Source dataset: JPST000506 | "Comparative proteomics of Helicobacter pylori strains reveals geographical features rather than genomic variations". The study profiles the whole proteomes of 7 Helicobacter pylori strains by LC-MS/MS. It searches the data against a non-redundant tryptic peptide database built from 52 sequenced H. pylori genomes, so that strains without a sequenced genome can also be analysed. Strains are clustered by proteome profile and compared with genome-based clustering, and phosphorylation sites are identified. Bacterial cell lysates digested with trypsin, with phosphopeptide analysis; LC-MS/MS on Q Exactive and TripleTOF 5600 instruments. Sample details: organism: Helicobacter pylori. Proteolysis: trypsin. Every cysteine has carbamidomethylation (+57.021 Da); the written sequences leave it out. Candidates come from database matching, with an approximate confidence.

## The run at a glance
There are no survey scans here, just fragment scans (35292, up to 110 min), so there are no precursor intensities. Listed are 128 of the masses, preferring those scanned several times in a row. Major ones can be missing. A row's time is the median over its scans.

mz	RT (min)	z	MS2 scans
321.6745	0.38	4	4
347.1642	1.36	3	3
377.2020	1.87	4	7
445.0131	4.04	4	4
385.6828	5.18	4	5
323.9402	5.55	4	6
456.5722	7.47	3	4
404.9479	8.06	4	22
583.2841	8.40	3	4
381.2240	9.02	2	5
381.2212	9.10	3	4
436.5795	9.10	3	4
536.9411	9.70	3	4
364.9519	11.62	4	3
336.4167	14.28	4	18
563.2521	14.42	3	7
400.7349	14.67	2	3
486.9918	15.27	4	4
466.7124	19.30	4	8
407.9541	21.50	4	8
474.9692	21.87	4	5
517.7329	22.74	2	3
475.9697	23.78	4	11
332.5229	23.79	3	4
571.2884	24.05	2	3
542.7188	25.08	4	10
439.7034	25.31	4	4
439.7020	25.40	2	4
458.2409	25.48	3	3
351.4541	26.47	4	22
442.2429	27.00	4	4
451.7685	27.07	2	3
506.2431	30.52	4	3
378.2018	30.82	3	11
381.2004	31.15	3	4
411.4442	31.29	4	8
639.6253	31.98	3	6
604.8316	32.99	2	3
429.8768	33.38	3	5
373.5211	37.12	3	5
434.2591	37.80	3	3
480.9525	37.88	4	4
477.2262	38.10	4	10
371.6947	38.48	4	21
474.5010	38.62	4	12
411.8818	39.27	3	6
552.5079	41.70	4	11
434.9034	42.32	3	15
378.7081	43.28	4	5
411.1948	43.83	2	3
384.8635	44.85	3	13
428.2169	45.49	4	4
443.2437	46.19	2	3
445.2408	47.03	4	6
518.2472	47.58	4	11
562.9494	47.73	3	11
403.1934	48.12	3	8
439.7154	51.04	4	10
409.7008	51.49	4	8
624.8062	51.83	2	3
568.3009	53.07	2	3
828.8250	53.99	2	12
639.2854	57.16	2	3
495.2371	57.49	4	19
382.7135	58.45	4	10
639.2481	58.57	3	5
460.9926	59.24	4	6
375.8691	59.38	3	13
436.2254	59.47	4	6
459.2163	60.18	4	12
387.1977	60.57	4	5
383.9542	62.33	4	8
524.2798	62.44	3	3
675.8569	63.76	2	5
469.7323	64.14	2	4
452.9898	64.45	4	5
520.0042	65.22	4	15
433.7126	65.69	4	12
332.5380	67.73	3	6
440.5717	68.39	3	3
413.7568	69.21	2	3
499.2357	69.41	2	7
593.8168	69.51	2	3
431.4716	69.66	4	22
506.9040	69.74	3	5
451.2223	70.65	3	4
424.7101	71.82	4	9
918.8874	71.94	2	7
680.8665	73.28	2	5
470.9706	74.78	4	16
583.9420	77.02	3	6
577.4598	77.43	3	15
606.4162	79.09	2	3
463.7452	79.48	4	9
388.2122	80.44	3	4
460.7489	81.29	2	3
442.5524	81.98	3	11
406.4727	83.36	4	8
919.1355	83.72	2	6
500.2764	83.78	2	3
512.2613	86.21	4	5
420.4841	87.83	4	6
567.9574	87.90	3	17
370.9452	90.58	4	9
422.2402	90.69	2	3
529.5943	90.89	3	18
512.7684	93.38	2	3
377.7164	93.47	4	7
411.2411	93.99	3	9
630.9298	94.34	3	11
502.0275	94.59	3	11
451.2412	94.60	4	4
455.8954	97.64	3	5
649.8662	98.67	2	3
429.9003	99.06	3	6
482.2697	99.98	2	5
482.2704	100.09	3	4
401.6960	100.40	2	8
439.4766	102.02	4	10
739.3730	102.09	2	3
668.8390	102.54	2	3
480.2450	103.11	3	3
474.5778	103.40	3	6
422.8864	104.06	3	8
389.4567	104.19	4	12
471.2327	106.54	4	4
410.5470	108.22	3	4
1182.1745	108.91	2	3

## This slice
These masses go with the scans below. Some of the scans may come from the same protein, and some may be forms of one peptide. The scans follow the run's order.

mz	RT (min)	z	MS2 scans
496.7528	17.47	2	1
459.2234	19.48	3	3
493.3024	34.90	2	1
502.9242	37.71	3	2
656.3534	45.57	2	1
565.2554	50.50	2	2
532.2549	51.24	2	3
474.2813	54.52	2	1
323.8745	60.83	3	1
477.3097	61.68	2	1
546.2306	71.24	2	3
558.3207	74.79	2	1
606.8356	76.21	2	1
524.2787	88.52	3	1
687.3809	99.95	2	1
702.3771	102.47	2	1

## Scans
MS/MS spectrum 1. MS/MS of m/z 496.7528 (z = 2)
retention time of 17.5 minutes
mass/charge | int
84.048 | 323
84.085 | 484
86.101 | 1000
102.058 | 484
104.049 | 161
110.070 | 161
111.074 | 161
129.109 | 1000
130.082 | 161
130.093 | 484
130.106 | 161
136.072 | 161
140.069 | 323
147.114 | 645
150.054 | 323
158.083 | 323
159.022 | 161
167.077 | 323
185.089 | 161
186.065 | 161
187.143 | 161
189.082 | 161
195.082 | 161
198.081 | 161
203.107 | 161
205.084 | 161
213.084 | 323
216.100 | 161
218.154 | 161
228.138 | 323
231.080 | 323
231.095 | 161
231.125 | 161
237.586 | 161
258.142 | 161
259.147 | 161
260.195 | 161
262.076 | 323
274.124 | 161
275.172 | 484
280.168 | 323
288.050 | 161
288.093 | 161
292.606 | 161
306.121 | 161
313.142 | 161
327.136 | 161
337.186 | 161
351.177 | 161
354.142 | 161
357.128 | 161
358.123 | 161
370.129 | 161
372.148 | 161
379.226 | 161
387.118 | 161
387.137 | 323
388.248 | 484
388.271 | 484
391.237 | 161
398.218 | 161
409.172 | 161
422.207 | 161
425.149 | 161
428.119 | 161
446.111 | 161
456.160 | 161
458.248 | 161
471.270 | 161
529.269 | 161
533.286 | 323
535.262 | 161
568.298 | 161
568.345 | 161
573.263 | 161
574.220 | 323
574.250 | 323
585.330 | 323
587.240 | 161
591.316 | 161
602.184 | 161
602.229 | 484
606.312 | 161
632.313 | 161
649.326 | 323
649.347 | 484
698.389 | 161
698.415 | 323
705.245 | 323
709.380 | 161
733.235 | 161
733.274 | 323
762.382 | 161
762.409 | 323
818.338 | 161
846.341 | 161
Proposed sequence: ETINM(ox)IGAK, 99%
Protein: D-3-phosphoglycerate dehydrogenase (B0X64_05685, A0A2A6UXH4)
What each peak is:
mz,ion
102.058,a1
104.049,immonium M
130.082,y1-NH3
147.114,y1
203.107,a2
213.084,b2-H2O
218.154,y2
231.095,b2
258.142,y3-NH3
275.172,y3
388.248,y4
585.330,y6-CH4SO
587.240,b5-H2O
632.313,y6-NH3
649.326,y6
698.415,y7-CH4SO
762.409,y7

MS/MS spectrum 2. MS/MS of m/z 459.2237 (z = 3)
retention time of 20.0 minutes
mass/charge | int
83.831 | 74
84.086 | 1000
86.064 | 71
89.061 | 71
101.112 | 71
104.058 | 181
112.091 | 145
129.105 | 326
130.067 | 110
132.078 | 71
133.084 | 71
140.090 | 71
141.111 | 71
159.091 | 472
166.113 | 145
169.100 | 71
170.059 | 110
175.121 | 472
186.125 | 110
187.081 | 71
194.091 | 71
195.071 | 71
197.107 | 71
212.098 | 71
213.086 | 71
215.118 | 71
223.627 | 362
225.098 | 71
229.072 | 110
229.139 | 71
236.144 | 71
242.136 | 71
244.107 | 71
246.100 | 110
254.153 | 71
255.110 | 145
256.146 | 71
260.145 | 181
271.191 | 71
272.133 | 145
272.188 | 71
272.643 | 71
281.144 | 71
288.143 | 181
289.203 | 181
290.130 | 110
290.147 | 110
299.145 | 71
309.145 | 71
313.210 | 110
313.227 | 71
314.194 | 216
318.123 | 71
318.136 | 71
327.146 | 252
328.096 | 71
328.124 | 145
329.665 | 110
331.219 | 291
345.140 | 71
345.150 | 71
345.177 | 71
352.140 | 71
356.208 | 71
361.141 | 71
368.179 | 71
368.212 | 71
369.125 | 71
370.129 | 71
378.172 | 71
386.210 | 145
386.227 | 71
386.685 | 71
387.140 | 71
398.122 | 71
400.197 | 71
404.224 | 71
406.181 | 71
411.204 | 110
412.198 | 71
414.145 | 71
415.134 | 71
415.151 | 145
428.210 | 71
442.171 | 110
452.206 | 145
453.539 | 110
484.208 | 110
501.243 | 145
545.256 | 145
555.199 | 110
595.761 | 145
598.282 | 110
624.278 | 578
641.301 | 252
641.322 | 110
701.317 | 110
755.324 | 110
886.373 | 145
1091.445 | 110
Proposed sequence: KGTWMNPDDRR, 99%
Protein: Acetone carboxylase subunit alpha (F7209_03990, A0ABD6HIV7)
What each peak is:
mz,ion
159.091,immonium W
166.113,y2²⁺
169.100,b2-NH3
175.121,y1
186.125,b2
215.118,y3-NH3²⁺
223.627,y3²⁺
272.133,y4-H2O²⁺
281.144,y4²⁺
313.210,y2-H2O
314.194,y2-NH3
327.146,internal GTW-H2O
329.665,y5²⁺
331.219,y2
345.150,internal GTW
378.172,y6-NH3²⁺
386.685,y6²⁺
452.206,y7²⁺
453.539,precursor-NH3³⁺
484.208,internal PDDR
545.256,y8²⁺
595.761,y9²⁺
624.278,y10²⁺
641.301,y5-NH3
701.317,b6-NH3
755.324,y6-NH3
886.373,y7-NH3

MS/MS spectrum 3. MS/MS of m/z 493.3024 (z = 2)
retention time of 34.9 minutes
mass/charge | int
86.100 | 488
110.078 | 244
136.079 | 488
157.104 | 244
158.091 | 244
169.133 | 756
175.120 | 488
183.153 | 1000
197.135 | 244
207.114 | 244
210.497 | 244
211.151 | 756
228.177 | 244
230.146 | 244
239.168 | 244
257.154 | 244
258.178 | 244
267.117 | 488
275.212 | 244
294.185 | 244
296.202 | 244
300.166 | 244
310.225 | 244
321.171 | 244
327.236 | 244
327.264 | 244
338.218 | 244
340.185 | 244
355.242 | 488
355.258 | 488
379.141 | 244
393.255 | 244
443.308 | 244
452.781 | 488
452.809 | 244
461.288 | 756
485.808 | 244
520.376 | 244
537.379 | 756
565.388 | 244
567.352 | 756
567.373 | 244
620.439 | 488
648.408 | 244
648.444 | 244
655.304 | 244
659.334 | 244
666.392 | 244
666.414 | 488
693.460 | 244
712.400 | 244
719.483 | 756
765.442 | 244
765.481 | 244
Proposed sequence: RVVPIM(ox)VR, 90%
Protein: Ribonucleoside-diphosphate reductase subunit alpha (nrdA, Q9ZLF9)
What each peak is:
mz,ion
158.091,y1-NH3
175.120,y1
228.177,a2
257.154,y2-NH3
338.218,b3-NH3
355.242,b3
537.379,a5
565.388,b5
712.400,b6

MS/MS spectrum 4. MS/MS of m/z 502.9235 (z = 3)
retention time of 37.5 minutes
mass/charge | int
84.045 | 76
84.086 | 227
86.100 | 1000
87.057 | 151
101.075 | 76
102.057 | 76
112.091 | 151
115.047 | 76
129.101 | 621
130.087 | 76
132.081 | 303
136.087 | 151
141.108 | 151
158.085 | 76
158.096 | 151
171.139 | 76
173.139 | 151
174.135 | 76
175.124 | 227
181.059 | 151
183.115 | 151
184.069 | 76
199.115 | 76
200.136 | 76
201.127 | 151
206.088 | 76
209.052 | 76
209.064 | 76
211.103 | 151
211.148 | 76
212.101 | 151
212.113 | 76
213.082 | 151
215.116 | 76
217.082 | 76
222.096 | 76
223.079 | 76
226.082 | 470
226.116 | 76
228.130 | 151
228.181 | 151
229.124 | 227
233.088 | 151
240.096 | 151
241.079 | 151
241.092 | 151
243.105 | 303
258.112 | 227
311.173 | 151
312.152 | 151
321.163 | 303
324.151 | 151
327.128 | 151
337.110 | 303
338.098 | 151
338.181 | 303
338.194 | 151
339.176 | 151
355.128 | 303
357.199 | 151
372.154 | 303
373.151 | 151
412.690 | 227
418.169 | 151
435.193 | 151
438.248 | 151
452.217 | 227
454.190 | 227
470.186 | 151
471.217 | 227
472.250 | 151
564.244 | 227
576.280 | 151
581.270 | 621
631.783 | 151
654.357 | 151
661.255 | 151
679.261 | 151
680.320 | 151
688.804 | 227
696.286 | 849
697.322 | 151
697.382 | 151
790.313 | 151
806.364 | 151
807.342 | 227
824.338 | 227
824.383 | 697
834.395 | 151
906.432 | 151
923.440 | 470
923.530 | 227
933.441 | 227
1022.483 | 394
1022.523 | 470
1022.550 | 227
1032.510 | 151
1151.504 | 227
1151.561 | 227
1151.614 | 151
Proposed sequence: INQEVVKN(deam)ENYR, 98%
Protein: Tyrosine--tRNA ligase (tyrS, A0ABD7CCW0)
What each peak is:
mz,ion
84.045,immonium E-H2O
86.100,a1
87.057,immonium N
158.096,y1-NH3
175.124,y1
200.136,a2
211.103,b2-NH3
228.130,b2
321.163,y2-NH3
338.181,y2
339.176,b3-NH3
412.690,y6²⁺
435.193,y3-NH3
452.217,y3
471.217,internal NQEV
564.244,y4-NH3
576.280,y9²⁺
581.270,y4
631.783,y10-NH3²⁺
679.261,y5-NH3
688.804,y11-NH3²⁺
696.286,y5
697.322,y11²⁺
806.364,y6-H2O
807.342,y6-NH3
824.383,y6
906.432,y7-NH3
923.440,y7
1022.523,y8
1151.561,y9

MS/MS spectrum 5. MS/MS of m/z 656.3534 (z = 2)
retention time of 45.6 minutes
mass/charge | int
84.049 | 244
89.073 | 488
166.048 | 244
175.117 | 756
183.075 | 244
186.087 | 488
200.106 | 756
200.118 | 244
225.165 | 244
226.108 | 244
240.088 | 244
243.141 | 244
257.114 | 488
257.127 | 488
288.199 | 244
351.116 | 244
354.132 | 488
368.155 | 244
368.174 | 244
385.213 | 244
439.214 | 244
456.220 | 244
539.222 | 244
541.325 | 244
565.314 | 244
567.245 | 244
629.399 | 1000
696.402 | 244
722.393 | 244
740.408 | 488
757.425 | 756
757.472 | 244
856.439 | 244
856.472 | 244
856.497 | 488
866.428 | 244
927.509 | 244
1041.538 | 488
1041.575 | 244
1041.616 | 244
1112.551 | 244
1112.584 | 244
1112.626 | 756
Proposed sequence: AQANAVQQNVLR, 99%
Protein: Flagellin B (flaB, Q07911)
What each peak is:
mz,ion
175.117,y1
183.075,b2-NH3
200.106,b2
243.141,a3
257.127,internal ANA
288.199,y2
368.155,b4-NH3
456.220,b5
740.408,y6-NH3
757.425,y6
856.497,y7
927.509,y8
1041.575,y9
1112.626,y10

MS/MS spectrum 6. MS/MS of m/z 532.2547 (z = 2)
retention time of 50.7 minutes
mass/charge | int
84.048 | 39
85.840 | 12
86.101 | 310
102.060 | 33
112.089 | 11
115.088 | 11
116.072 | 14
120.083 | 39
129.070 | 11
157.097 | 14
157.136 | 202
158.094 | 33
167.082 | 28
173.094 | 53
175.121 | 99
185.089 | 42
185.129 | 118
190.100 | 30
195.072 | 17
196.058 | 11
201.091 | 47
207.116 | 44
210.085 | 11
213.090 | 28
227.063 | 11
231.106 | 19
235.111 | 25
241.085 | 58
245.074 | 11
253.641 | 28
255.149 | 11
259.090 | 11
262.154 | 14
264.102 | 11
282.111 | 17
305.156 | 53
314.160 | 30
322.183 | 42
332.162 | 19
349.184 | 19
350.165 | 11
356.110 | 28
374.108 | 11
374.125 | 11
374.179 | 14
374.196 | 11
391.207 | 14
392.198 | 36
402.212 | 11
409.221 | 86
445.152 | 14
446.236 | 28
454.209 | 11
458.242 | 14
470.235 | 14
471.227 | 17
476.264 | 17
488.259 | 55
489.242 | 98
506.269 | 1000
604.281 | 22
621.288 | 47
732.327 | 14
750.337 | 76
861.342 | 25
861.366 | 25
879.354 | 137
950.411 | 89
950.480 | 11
Proposed sequence: LAEEDPSFR, 99%
Protein: Elongation factor G (fusA, P56002)
What each peak is:
mz,ion
112.089,immonium R-NH3
120.083,immonium F
157.097,internal PS-CO
157.136,a2
158.094,y1-NH3
167.082,internal PS-H2O
175.121,y1
185.089,internal PS
185.129,b2
227.063,internal ED-H2O
235.111,internal SF
245.074,internal ED
253.641,y4²⁺
259.090,internal EE
305.156,y2-NH3
314.160,b3
322.183,y2
332.162,internal PSF
391.207,y3-H2O
392.198,y3-NH3
409.221,y3
445.152,internal AEED
488.259,y4-H2O
489.242,y4-NH3
506.269,y4
604.281,y5-NH3
621.288,y5
732.327,y6-H2O
750.337,y6
861.366,y7-H2O
879.354,y7
950.411,y8

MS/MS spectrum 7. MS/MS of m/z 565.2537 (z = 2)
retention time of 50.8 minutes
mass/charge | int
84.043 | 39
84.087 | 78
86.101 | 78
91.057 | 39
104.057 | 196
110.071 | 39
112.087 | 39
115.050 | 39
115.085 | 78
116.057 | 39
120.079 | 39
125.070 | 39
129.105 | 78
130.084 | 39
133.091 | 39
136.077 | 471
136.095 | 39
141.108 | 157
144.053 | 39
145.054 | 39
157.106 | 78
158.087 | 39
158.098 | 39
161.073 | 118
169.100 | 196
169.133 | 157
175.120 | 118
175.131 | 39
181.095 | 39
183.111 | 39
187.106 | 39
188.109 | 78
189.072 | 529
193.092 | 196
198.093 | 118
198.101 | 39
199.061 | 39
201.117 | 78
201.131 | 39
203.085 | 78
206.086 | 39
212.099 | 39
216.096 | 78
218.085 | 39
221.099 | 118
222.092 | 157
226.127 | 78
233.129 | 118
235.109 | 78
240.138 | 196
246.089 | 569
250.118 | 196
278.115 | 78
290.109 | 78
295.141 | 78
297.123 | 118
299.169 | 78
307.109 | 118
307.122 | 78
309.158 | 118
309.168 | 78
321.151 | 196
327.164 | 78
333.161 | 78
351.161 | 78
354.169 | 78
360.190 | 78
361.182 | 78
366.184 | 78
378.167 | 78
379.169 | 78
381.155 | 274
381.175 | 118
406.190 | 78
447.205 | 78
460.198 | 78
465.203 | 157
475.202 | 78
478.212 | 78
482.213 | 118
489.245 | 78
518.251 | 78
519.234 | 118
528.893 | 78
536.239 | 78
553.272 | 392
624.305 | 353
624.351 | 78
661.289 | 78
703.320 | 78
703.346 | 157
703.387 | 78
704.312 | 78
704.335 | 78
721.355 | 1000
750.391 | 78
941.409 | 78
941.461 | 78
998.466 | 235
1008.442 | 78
Proposed sequence: MGGYPAASGYR, 99%
Protein: Acetone carboxylase subunit alpha (F7209_03990, A0ABD6HIV7)
What each peak is:
mz,ion
104.057,a1
112.087,immonium R-NH3
115.050,internal GG
136.077,immonium Y
157.106,y1-H2O
158.087,y1-NH3
161.073,a2
169.100,internal PA
175.120,y1
189.072,b2
216.096,internal ASG
240.138,internal PAA
246.089,b3
278.115,internal GGY
321.151,y2-NH3
327.164,internal PAAS
361.182,y7²⁺
378.167,y3-NH3
465.203,y4-NH3
536.239,y5-NH3
553.272,y5
624.305,y6
703.346,y7-H2O
704.335,y7-NH3
721.355,y7
941.461,y9
998.466,y10

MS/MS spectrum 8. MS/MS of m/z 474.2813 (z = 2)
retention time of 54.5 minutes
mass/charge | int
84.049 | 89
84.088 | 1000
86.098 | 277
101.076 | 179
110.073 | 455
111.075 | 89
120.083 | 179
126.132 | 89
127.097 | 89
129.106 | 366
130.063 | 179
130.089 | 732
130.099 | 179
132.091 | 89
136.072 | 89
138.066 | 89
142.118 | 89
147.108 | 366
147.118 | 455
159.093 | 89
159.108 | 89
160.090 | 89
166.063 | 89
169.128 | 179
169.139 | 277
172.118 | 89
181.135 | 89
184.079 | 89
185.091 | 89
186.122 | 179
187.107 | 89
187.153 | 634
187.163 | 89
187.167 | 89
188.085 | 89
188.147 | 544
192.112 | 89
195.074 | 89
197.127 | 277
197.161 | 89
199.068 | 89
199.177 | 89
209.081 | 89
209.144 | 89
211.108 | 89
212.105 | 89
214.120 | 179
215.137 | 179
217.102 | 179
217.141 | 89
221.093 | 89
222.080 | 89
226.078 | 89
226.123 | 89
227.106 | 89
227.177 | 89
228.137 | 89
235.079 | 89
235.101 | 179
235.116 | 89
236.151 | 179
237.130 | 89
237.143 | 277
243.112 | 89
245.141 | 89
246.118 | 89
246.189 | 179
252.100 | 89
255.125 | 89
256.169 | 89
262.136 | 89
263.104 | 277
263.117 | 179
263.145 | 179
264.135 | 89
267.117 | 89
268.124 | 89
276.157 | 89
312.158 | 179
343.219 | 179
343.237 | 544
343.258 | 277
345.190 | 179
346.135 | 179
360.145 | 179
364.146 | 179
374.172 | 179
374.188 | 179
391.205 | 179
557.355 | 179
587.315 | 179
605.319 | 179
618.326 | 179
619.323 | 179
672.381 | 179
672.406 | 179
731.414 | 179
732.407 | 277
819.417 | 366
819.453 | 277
Proposed sequence: KFDTLPVK, 99%
Protein: COG2958 family protein (HG562_02680, A0AAE7TSC9)
What each peak is:
mz,ion
86.098,immonium L/I
120.083,immonium F
130.089,y1-NH3
147.108,y1
246.189,y2
276.157,b2
343.237,y3
346.135,internal FDT-H2O
364.146,internal FDT
374.172,b3-NH3
391.205,b3
557.355,y5
587.315,b5-H2O
605.319,b5
672.381,y6
819.453,y7

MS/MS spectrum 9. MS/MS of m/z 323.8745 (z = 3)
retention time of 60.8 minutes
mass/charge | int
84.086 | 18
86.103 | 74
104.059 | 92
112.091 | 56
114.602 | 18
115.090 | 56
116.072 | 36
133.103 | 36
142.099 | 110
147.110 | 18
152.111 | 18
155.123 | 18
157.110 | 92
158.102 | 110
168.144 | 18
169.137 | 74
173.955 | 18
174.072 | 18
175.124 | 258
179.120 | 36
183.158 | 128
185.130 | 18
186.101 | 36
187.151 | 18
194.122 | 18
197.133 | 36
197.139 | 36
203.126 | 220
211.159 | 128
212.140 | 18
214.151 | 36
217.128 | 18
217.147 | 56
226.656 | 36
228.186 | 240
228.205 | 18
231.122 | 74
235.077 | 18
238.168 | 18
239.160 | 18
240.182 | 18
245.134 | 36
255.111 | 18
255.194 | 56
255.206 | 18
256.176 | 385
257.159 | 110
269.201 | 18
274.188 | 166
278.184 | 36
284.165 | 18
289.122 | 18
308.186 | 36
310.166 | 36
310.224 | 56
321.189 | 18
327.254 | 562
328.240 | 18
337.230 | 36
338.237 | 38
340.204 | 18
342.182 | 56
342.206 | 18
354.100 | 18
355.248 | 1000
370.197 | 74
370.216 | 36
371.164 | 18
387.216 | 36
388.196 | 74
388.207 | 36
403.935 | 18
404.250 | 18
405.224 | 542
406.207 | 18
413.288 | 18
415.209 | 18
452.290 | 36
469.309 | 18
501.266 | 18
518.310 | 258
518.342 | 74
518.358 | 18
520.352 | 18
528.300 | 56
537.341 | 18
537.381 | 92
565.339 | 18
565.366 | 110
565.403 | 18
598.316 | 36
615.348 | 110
Proposed sequence: RVVPIMVR, 99%
Protein: Ribonucleoside-diphosphate reductase subunit alpha (nrdA, Q9ZLF9)
What each peak is:
mz,ion
157.110,y1-H2O
175.124,y1
203.126,y3²⁺
226.656,b4²⁺
228.186,a2
238.168,b2-H2O
239.160,b2-NH3
245.134,internal IM
256.176,b2
257.159,y2-NH3
274.188,y2
308.186,y5²⁺
327.254,a3
337.230,b3-H2O
340.204,b6-NH3²⁺
342.182,internal PIM
355.248,b3
387.216,y3-H2O
388.196,y3-NH3
405.224,y3
452.290,b4
501.266,y4-NH3
518.310,y4
537.381,a5
565.366,b5
598.316,y5-NH3
615.348,y5

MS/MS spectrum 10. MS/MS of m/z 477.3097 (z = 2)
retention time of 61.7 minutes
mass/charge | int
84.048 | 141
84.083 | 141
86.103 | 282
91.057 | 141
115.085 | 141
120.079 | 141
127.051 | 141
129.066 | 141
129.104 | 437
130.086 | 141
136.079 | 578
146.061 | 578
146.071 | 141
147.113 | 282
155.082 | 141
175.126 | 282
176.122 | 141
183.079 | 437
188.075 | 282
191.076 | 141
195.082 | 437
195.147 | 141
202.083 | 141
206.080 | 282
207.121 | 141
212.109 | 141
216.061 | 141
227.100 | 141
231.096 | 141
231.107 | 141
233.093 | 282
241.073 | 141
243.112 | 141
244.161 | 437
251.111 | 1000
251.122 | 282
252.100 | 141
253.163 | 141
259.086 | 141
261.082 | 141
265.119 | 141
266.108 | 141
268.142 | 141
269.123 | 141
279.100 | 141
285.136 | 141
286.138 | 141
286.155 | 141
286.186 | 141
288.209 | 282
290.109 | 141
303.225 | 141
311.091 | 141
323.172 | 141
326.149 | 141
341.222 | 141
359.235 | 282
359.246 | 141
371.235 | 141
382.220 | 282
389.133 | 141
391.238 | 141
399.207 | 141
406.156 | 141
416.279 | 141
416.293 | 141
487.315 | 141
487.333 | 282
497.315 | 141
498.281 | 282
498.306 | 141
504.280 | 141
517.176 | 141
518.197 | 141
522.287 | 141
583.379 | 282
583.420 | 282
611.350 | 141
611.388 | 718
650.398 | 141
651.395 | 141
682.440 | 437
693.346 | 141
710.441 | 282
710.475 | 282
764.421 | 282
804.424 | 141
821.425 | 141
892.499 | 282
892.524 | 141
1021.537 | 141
Proposed sequence: ERLVLVPK, 90%
Protein: DNA polymerase III subunit alpha (dnaE, P56157)
What each peak is:
mz,ion
84.083,immonium K-NH3
129.104,y1-H2O
130.086,y1-NH3
147.113,y1
244.161,y2
268.142,b2-H2O
269.123,b2-NH3
286.155,b2
371.235,a3
382.220,b3-NH3
498.306,b4
611.388,b5
710.441,b6

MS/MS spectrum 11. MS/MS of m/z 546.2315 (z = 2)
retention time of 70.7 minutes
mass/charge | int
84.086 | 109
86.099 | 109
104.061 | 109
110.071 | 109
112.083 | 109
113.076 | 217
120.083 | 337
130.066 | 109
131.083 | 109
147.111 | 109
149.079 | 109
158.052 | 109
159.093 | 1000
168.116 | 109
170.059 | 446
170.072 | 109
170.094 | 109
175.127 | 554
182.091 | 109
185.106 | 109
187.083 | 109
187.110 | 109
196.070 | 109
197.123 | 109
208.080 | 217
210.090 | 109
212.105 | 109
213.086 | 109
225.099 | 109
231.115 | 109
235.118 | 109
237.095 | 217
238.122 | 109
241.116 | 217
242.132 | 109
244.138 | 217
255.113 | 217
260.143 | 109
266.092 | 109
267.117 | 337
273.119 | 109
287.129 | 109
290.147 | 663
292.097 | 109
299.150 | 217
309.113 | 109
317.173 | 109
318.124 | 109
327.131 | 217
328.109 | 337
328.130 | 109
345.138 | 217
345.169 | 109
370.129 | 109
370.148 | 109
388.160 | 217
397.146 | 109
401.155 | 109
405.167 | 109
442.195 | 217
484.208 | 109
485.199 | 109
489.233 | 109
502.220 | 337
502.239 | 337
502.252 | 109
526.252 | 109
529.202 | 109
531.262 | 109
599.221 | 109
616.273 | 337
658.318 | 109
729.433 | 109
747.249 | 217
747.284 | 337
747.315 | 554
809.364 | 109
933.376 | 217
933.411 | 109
Proposed sequence: GTWMNPDDR, 99%
Protein: Acetone carboxylase subunit alpha (F7209_03990, A0ABD6HIV7)
What each peak is:
mz,ion
131.083,a2
159.093,immonium W
273.119,y2-NH3
290.147,y2
317.173,a3
327.131,internal NPD
328.130,internal NPD+i
345.169,b3
388.160,y3-NH3
405.167,y3
484.208,y4-H2O
485.199,y4-NH3
502.220,y4
599.221,y5-NH3
616.273,y5
747.315,y6
933.376,y7

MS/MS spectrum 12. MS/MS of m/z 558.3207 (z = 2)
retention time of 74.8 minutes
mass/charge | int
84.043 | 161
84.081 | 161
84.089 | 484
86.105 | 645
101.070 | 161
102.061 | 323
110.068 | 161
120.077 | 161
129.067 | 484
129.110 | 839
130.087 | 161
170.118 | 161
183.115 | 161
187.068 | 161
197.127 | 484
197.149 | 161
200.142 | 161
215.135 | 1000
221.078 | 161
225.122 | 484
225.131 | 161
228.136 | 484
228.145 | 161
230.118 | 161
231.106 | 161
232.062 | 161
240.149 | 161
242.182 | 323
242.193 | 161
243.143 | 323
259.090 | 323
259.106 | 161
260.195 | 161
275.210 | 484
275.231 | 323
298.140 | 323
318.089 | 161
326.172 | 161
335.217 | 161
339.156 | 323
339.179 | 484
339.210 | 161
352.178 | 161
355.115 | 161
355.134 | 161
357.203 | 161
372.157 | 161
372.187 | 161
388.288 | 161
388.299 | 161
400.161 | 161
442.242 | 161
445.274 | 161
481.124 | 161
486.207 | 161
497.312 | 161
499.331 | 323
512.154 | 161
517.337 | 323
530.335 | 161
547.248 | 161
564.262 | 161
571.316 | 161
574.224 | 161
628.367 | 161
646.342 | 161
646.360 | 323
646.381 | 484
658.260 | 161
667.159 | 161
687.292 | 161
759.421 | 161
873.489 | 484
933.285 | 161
Proposed sequence: ELNIEEIKK, 90%; EINIEEIKK, 5%
Protein: a variant or close relative of Elongation factor G (fusA, P56002)
What each peak is, taking the likeliest candidate:
mz,ion
84.043,immonium E-H2O
84.081,immonium K-NH3
130.087,y1-NH3
215.135,a2
225.122,b2-H2O
243.143,b2
275.210,y2
339.156,b3-H2O
388.288,y3
499.331,y4-H2O
517.337,y4
628.367,y5-H2O
646.381,y5
873.489,y7

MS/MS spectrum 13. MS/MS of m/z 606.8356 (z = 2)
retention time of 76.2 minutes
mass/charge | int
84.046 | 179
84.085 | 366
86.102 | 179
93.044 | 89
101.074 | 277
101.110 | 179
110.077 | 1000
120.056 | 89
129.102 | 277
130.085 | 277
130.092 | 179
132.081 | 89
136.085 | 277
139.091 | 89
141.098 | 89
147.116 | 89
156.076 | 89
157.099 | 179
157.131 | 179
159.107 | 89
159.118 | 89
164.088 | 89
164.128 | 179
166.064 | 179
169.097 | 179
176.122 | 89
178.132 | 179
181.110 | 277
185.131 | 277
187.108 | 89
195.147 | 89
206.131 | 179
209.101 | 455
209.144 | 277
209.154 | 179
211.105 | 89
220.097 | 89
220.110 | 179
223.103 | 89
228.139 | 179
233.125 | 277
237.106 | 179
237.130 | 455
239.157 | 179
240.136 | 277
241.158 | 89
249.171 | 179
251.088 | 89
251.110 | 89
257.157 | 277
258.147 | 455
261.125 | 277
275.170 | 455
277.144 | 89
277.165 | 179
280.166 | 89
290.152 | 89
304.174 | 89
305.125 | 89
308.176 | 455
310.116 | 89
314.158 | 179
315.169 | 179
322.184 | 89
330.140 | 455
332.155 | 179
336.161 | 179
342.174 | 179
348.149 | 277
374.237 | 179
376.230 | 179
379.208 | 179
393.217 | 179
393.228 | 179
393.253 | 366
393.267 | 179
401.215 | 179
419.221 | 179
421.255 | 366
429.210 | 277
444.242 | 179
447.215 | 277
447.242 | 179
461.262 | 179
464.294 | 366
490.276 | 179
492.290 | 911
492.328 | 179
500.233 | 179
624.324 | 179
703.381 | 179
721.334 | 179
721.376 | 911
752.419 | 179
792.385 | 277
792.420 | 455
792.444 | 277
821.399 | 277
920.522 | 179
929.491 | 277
Proposed sequence: LAVHAPYSVQK, 99%
Protein: Adenosine deaminase (HP_0267, O25046)
What each peak is:
mz,ion
84.046,immonium Q-NH3
101.110,immonium K
129.102,y1-H2O
130.085,y1-NH3
147.116,y1
157.131,a2
185.131,b2
257.157,y2-H2O
258.147,y2-NH3
275.170,y2
315.169,internal SVQ
330.140,internal PYS-H2O
332.155,internal APY
348.149,internal PYS
374.237,y3
379.208,internal AVHA
393.253,a4
421.255,b4
444.242,y4-NH3
447.215,internal PYSV
461.262,y4
464.294,a5
492.290,b5
624.324,y5
703.381,y6-H2O
721.376,y6
752.419,b7
792.420,y7
821.399,b8-H2O
920.522,b9-H2O
929.491,y8

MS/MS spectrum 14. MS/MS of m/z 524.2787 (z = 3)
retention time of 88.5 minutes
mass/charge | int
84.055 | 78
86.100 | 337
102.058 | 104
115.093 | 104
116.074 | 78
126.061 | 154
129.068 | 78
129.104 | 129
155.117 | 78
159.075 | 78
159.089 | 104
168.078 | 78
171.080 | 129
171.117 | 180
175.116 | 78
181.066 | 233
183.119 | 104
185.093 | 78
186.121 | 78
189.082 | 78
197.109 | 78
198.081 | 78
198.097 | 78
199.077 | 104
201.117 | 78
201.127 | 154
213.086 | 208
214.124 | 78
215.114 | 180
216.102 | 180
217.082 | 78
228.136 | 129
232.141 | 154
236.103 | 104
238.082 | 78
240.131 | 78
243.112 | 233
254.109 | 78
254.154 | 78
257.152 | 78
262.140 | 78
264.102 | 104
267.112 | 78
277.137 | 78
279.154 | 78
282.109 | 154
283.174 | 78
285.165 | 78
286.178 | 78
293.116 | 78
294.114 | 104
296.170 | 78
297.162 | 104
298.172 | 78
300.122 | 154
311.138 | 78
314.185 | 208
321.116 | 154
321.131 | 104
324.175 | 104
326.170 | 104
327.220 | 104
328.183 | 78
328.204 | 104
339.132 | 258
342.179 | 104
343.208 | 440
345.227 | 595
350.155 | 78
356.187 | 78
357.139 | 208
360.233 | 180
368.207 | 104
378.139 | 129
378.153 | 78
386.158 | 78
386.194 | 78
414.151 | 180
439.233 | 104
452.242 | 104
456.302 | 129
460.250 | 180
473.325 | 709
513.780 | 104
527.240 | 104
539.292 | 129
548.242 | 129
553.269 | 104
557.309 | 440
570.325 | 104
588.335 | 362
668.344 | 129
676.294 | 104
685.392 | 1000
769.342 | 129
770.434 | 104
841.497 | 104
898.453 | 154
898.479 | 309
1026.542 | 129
Proposed sequence: ESTGGLGAGGVPDIGRK, 99%
Protein: Cell division protein FtsZ (ftsZ, A0A377RUK0)
What each peak is:
mz,ion
102.058,a1
129.104,y1-H2O
189.082,a2
199.077,b2-H2O
217.082,b2
228.136,internal GGL
286.178,y2-NH3
300.122,b3-H2O
326.170,internal PDI
343.208,y6²⁺
357.139,b4-H2O
360.233,y3
414.151,b5-H2O
452.242,y15³⁺
456.302,y4-NH3
473.325,y4
513.780,y11²⁺
527.240,b6-H2O
539.292,internal PDIGR
570.325,y12²⁺
588.335,y5
668.344,y6-NH3
685.392,y6
769.342,b10-H2O
841.497,y8
898.479,y9
1026.542,y11

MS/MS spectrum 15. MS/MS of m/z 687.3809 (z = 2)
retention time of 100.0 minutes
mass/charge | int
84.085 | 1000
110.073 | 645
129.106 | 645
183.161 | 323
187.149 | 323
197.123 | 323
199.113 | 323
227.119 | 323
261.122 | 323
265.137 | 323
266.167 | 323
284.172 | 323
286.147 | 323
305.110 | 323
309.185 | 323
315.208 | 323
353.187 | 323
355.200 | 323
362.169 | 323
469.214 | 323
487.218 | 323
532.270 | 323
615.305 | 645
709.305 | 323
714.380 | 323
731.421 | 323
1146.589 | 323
Proposed sequence: KVAFVDVPYAHK, 90%
Protein: Acetone carboxylase subunit alpha (F7209_03990, A0ABD6HIV7)
What each peak is:
mz,ion
110.073,immonium H
284.172,y2
355.200,y3
362.169,internal FVD
469.214,internal PYAH
615.305,y5
714.380,y6
1146.589,y10

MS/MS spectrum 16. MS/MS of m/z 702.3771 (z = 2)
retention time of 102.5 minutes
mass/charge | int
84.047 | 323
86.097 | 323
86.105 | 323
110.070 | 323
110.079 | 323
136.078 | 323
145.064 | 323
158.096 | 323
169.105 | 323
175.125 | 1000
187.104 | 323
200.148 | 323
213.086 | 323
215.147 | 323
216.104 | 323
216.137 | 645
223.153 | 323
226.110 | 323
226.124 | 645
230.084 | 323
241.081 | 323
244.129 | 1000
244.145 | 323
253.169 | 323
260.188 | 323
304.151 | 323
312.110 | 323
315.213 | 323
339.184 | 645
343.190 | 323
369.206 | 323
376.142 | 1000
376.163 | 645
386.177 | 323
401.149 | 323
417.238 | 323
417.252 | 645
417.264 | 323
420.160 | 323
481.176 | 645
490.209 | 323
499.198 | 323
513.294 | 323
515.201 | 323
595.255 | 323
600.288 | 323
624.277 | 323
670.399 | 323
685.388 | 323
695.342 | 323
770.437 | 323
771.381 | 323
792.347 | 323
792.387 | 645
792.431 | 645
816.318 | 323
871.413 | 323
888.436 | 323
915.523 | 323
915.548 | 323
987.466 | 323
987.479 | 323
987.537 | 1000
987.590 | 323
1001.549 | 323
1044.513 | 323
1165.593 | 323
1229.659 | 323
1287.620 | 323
Proposed sequence: VSGVIRPYDIER, 99%
Protein: Flagellar L-ring protein (flgH, O25092)
What each peak is:
mz,ion
84.047,immonium E-H2O
86.097,immonium L/I
136.078,immonium Y
158.096,y1-NH3
175.125,y1
187.104,b2
216.137,a3
226.124,b3-H2O
244.129,b3
304.151,y2
343.190,b4
417.252,y3
695.342,y5
792.387,y6
987.537,b9
1044.513,y8-NH3
1229.659,b11
1287.620,y11-NH3

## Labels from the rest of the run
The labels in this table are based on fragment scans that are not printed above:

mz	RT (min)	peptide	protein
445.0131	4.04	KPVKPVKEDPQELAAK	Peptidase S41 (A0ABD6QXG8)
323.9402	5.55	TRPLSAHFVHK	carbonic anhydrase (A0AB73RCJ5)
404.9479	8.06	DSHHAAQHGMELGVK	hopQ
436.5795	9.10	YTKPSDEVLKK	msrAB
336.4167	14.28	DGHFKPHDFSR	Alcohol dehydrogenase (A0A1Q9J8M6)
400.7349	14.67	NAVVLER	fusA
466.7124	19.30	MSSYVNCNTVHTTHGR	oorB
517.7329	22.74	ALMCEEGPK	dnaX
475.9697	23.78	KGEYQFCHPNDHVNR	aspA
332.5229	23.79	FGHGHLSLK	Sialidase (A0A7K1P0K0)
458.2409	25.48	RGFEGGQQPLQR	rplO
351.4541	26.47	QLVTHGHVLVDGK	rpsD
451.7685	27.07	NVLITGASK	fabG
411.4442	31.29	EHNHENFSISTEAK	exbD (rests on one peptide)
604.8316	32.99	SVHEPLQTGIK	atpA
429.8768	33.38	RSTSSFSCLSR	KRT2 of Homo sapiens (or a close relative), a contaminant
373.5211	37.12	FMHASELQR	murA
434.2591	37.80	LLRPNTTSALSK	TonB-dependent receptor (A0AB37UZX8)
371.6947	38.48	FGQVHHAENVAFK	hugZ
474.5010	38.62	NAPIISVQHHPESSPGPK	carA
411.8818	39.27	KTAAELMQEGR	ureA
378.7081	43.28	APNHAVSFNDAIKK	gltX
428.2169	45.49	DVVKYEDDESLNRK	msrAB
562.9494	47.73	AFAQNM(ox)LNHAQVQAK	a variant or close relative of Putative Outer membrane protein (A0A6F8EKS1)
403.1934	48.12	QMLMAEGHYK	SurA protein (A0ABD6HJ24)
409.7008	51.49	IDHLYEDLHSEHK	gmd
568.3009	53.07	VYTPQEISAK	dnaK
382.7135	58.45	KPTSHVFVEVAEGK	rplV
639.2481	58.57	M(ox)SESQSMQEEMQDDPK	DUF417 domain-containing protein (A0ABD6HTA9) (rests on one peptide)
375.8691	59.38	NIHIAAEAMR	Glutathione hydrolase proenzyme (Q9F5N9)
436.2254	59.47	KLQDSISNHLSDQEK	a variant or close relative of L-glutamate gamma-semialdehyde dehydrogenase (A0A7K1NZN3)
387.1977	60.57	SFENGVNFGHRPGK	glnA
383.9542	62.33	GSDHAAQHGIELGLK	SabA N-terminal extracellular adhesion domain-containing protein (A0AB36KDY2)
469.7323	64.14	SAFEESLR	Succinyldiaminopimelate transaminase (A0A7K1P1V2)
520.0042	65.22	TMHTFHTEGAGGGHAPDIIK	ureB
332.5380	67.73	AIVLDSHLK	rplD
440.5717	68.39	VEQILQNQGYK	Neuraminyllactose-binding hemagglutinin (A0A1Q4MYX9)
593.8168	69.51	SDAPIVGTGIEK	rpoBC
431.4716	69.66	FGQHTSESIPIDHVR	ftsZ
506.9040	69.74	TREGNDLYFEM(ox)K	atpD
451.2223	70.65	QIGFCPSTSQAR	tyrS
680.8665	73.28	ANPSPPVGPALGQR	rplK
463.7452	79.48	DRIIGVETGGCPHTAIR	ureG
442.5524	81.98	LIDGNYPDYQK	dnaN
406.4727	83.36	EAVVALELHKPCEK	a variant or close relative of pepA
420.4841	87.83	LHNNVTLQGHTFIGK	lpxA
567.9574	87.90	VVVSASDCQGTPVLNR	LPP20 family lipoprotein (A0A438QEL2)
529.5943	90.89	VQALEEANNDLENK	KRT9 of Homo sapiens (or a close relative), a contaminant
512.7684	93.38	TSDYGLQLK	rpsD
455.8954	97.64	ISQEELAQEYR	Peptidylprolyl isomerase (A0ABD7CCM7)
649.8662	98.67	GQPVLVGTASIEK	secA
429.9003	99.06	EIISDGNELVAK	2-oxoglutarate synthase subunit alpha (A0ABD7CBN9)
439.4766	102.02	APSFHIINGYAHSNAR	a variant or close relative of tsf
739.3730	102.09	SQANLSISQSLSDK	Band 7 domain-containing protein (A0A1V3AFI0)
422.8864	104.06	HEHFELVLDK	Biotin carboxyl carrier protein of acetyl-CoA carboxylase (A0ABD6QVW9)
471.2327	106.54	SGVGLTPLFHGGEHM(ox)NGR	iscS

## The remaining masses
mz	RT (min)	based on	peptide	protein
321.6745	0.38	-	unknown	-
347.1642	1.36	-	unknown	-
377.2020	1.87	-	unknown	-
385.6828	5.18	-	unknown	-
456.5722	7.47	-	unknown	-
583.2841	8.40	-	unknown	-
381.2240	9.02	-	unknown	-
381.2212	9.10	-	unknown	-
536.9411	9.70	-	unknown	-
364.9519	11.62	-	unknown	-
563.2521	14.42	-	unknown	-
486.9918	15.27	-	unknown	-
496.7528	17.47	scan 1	ETINM(ox)IGAK	D-3-phosphoglycerate dehydrogenase (A0A2A6UXH4)
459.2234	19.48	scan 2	KGTWMNPDDRR	Acetone carboxylase subunit alpha (A0ABD6HIV7)
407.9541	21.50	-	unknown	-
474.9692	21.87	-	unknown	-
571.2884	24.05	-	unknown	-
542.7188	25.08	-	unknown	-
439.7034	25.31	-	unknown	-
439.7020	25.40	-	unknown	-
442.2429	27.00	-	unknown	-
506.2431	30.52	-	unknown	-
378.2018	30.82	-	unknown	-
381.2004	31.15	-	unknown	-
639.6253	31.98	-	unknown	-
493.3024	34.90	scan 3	RVVPIM(ox)VR	nrdA
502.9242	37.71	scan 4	INQEVVKN(deam)ENYR	tyrS
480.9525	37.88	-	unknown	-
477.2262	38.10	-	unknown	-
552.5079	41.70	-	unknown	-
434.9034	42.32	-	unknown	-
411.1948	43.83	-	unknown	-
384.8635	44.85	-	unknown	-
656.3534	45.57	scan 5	AQANAVQQNVLR	flaB
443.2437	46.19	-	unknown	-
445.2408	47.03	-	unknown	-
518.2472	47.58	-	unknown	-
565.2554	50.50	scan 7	MGGYPAASGYR	Acetone carboxylase subunit alpha (A0ABD6HIV7)
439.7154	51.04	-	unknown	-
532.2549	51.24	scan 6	LAEEDPSFR	fusA
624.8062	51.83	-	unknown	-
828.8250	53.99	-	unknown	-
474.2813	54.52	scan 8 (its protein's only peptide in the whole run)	KFDTLPVK	COG2958 family protein (A0AAE7TSC9) (rests on one peptide)
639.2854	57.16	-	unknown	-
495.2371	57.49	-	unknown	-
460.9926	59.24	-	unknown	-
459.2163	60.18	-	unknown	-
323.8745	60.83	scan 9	RVVPIMVR	nrdA
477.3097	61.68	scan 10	ERLVLVPK	dnaE
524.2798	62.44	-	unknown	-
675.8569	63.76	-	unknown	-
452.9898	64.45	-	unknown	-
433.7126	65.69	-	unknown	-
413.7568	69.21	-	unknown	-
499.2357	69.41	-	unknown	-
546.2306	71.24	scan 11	GTWMNPDDR	Acetone carboxylase subunit alpha (A0ABD6HIV7)
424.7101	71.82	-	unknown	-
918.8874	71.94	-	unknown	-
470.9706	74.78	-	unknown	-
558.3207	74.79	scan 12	ELNIEEIKK	a variant or close relative of fusA
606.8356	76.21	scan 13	LAVHAPYSVQK	HP_0267
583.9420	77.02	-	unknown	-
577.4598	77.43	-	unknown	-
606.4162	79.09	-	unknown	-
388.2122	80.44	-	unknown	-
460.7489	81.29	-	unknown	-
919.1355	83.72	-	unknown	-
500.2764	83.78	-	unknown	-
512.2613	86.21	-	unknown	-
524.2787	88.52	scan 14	ESTGGLGAGGVPDIGRK	ftsZ
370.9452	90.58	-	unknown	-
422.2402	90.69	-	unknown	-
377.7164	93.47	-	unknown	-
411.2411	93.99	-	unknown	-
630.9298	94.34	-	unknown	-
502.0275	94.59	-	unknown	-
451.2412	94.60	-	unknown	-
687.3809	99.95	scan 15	KVAFVDVPYAHK	Acetone carboxylase subunit alpha (A0ABD6HIV7)
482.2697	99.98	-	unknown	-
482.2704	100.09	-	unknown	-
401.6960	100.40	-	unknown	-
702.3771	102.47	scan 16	VSGVIRPYDIER	flgH
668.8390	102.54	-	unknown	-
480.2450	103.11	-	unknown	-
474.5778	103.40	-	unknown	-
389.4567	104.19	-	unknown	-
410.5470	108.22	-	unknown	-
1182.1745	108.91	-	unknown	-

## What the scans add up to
- Scans 2, 7, 11 and 15: 4 peptides of Acetone carboxylase subunit alpha (F7209_03990, A0ABD6HIV7). These scans cover residues 277-288, 371-381 and 536-546 of its 765 residues.
- Scans 6 and 12: 2 peptides of Elongation factor G (fusA, P56002) or of its close relatives.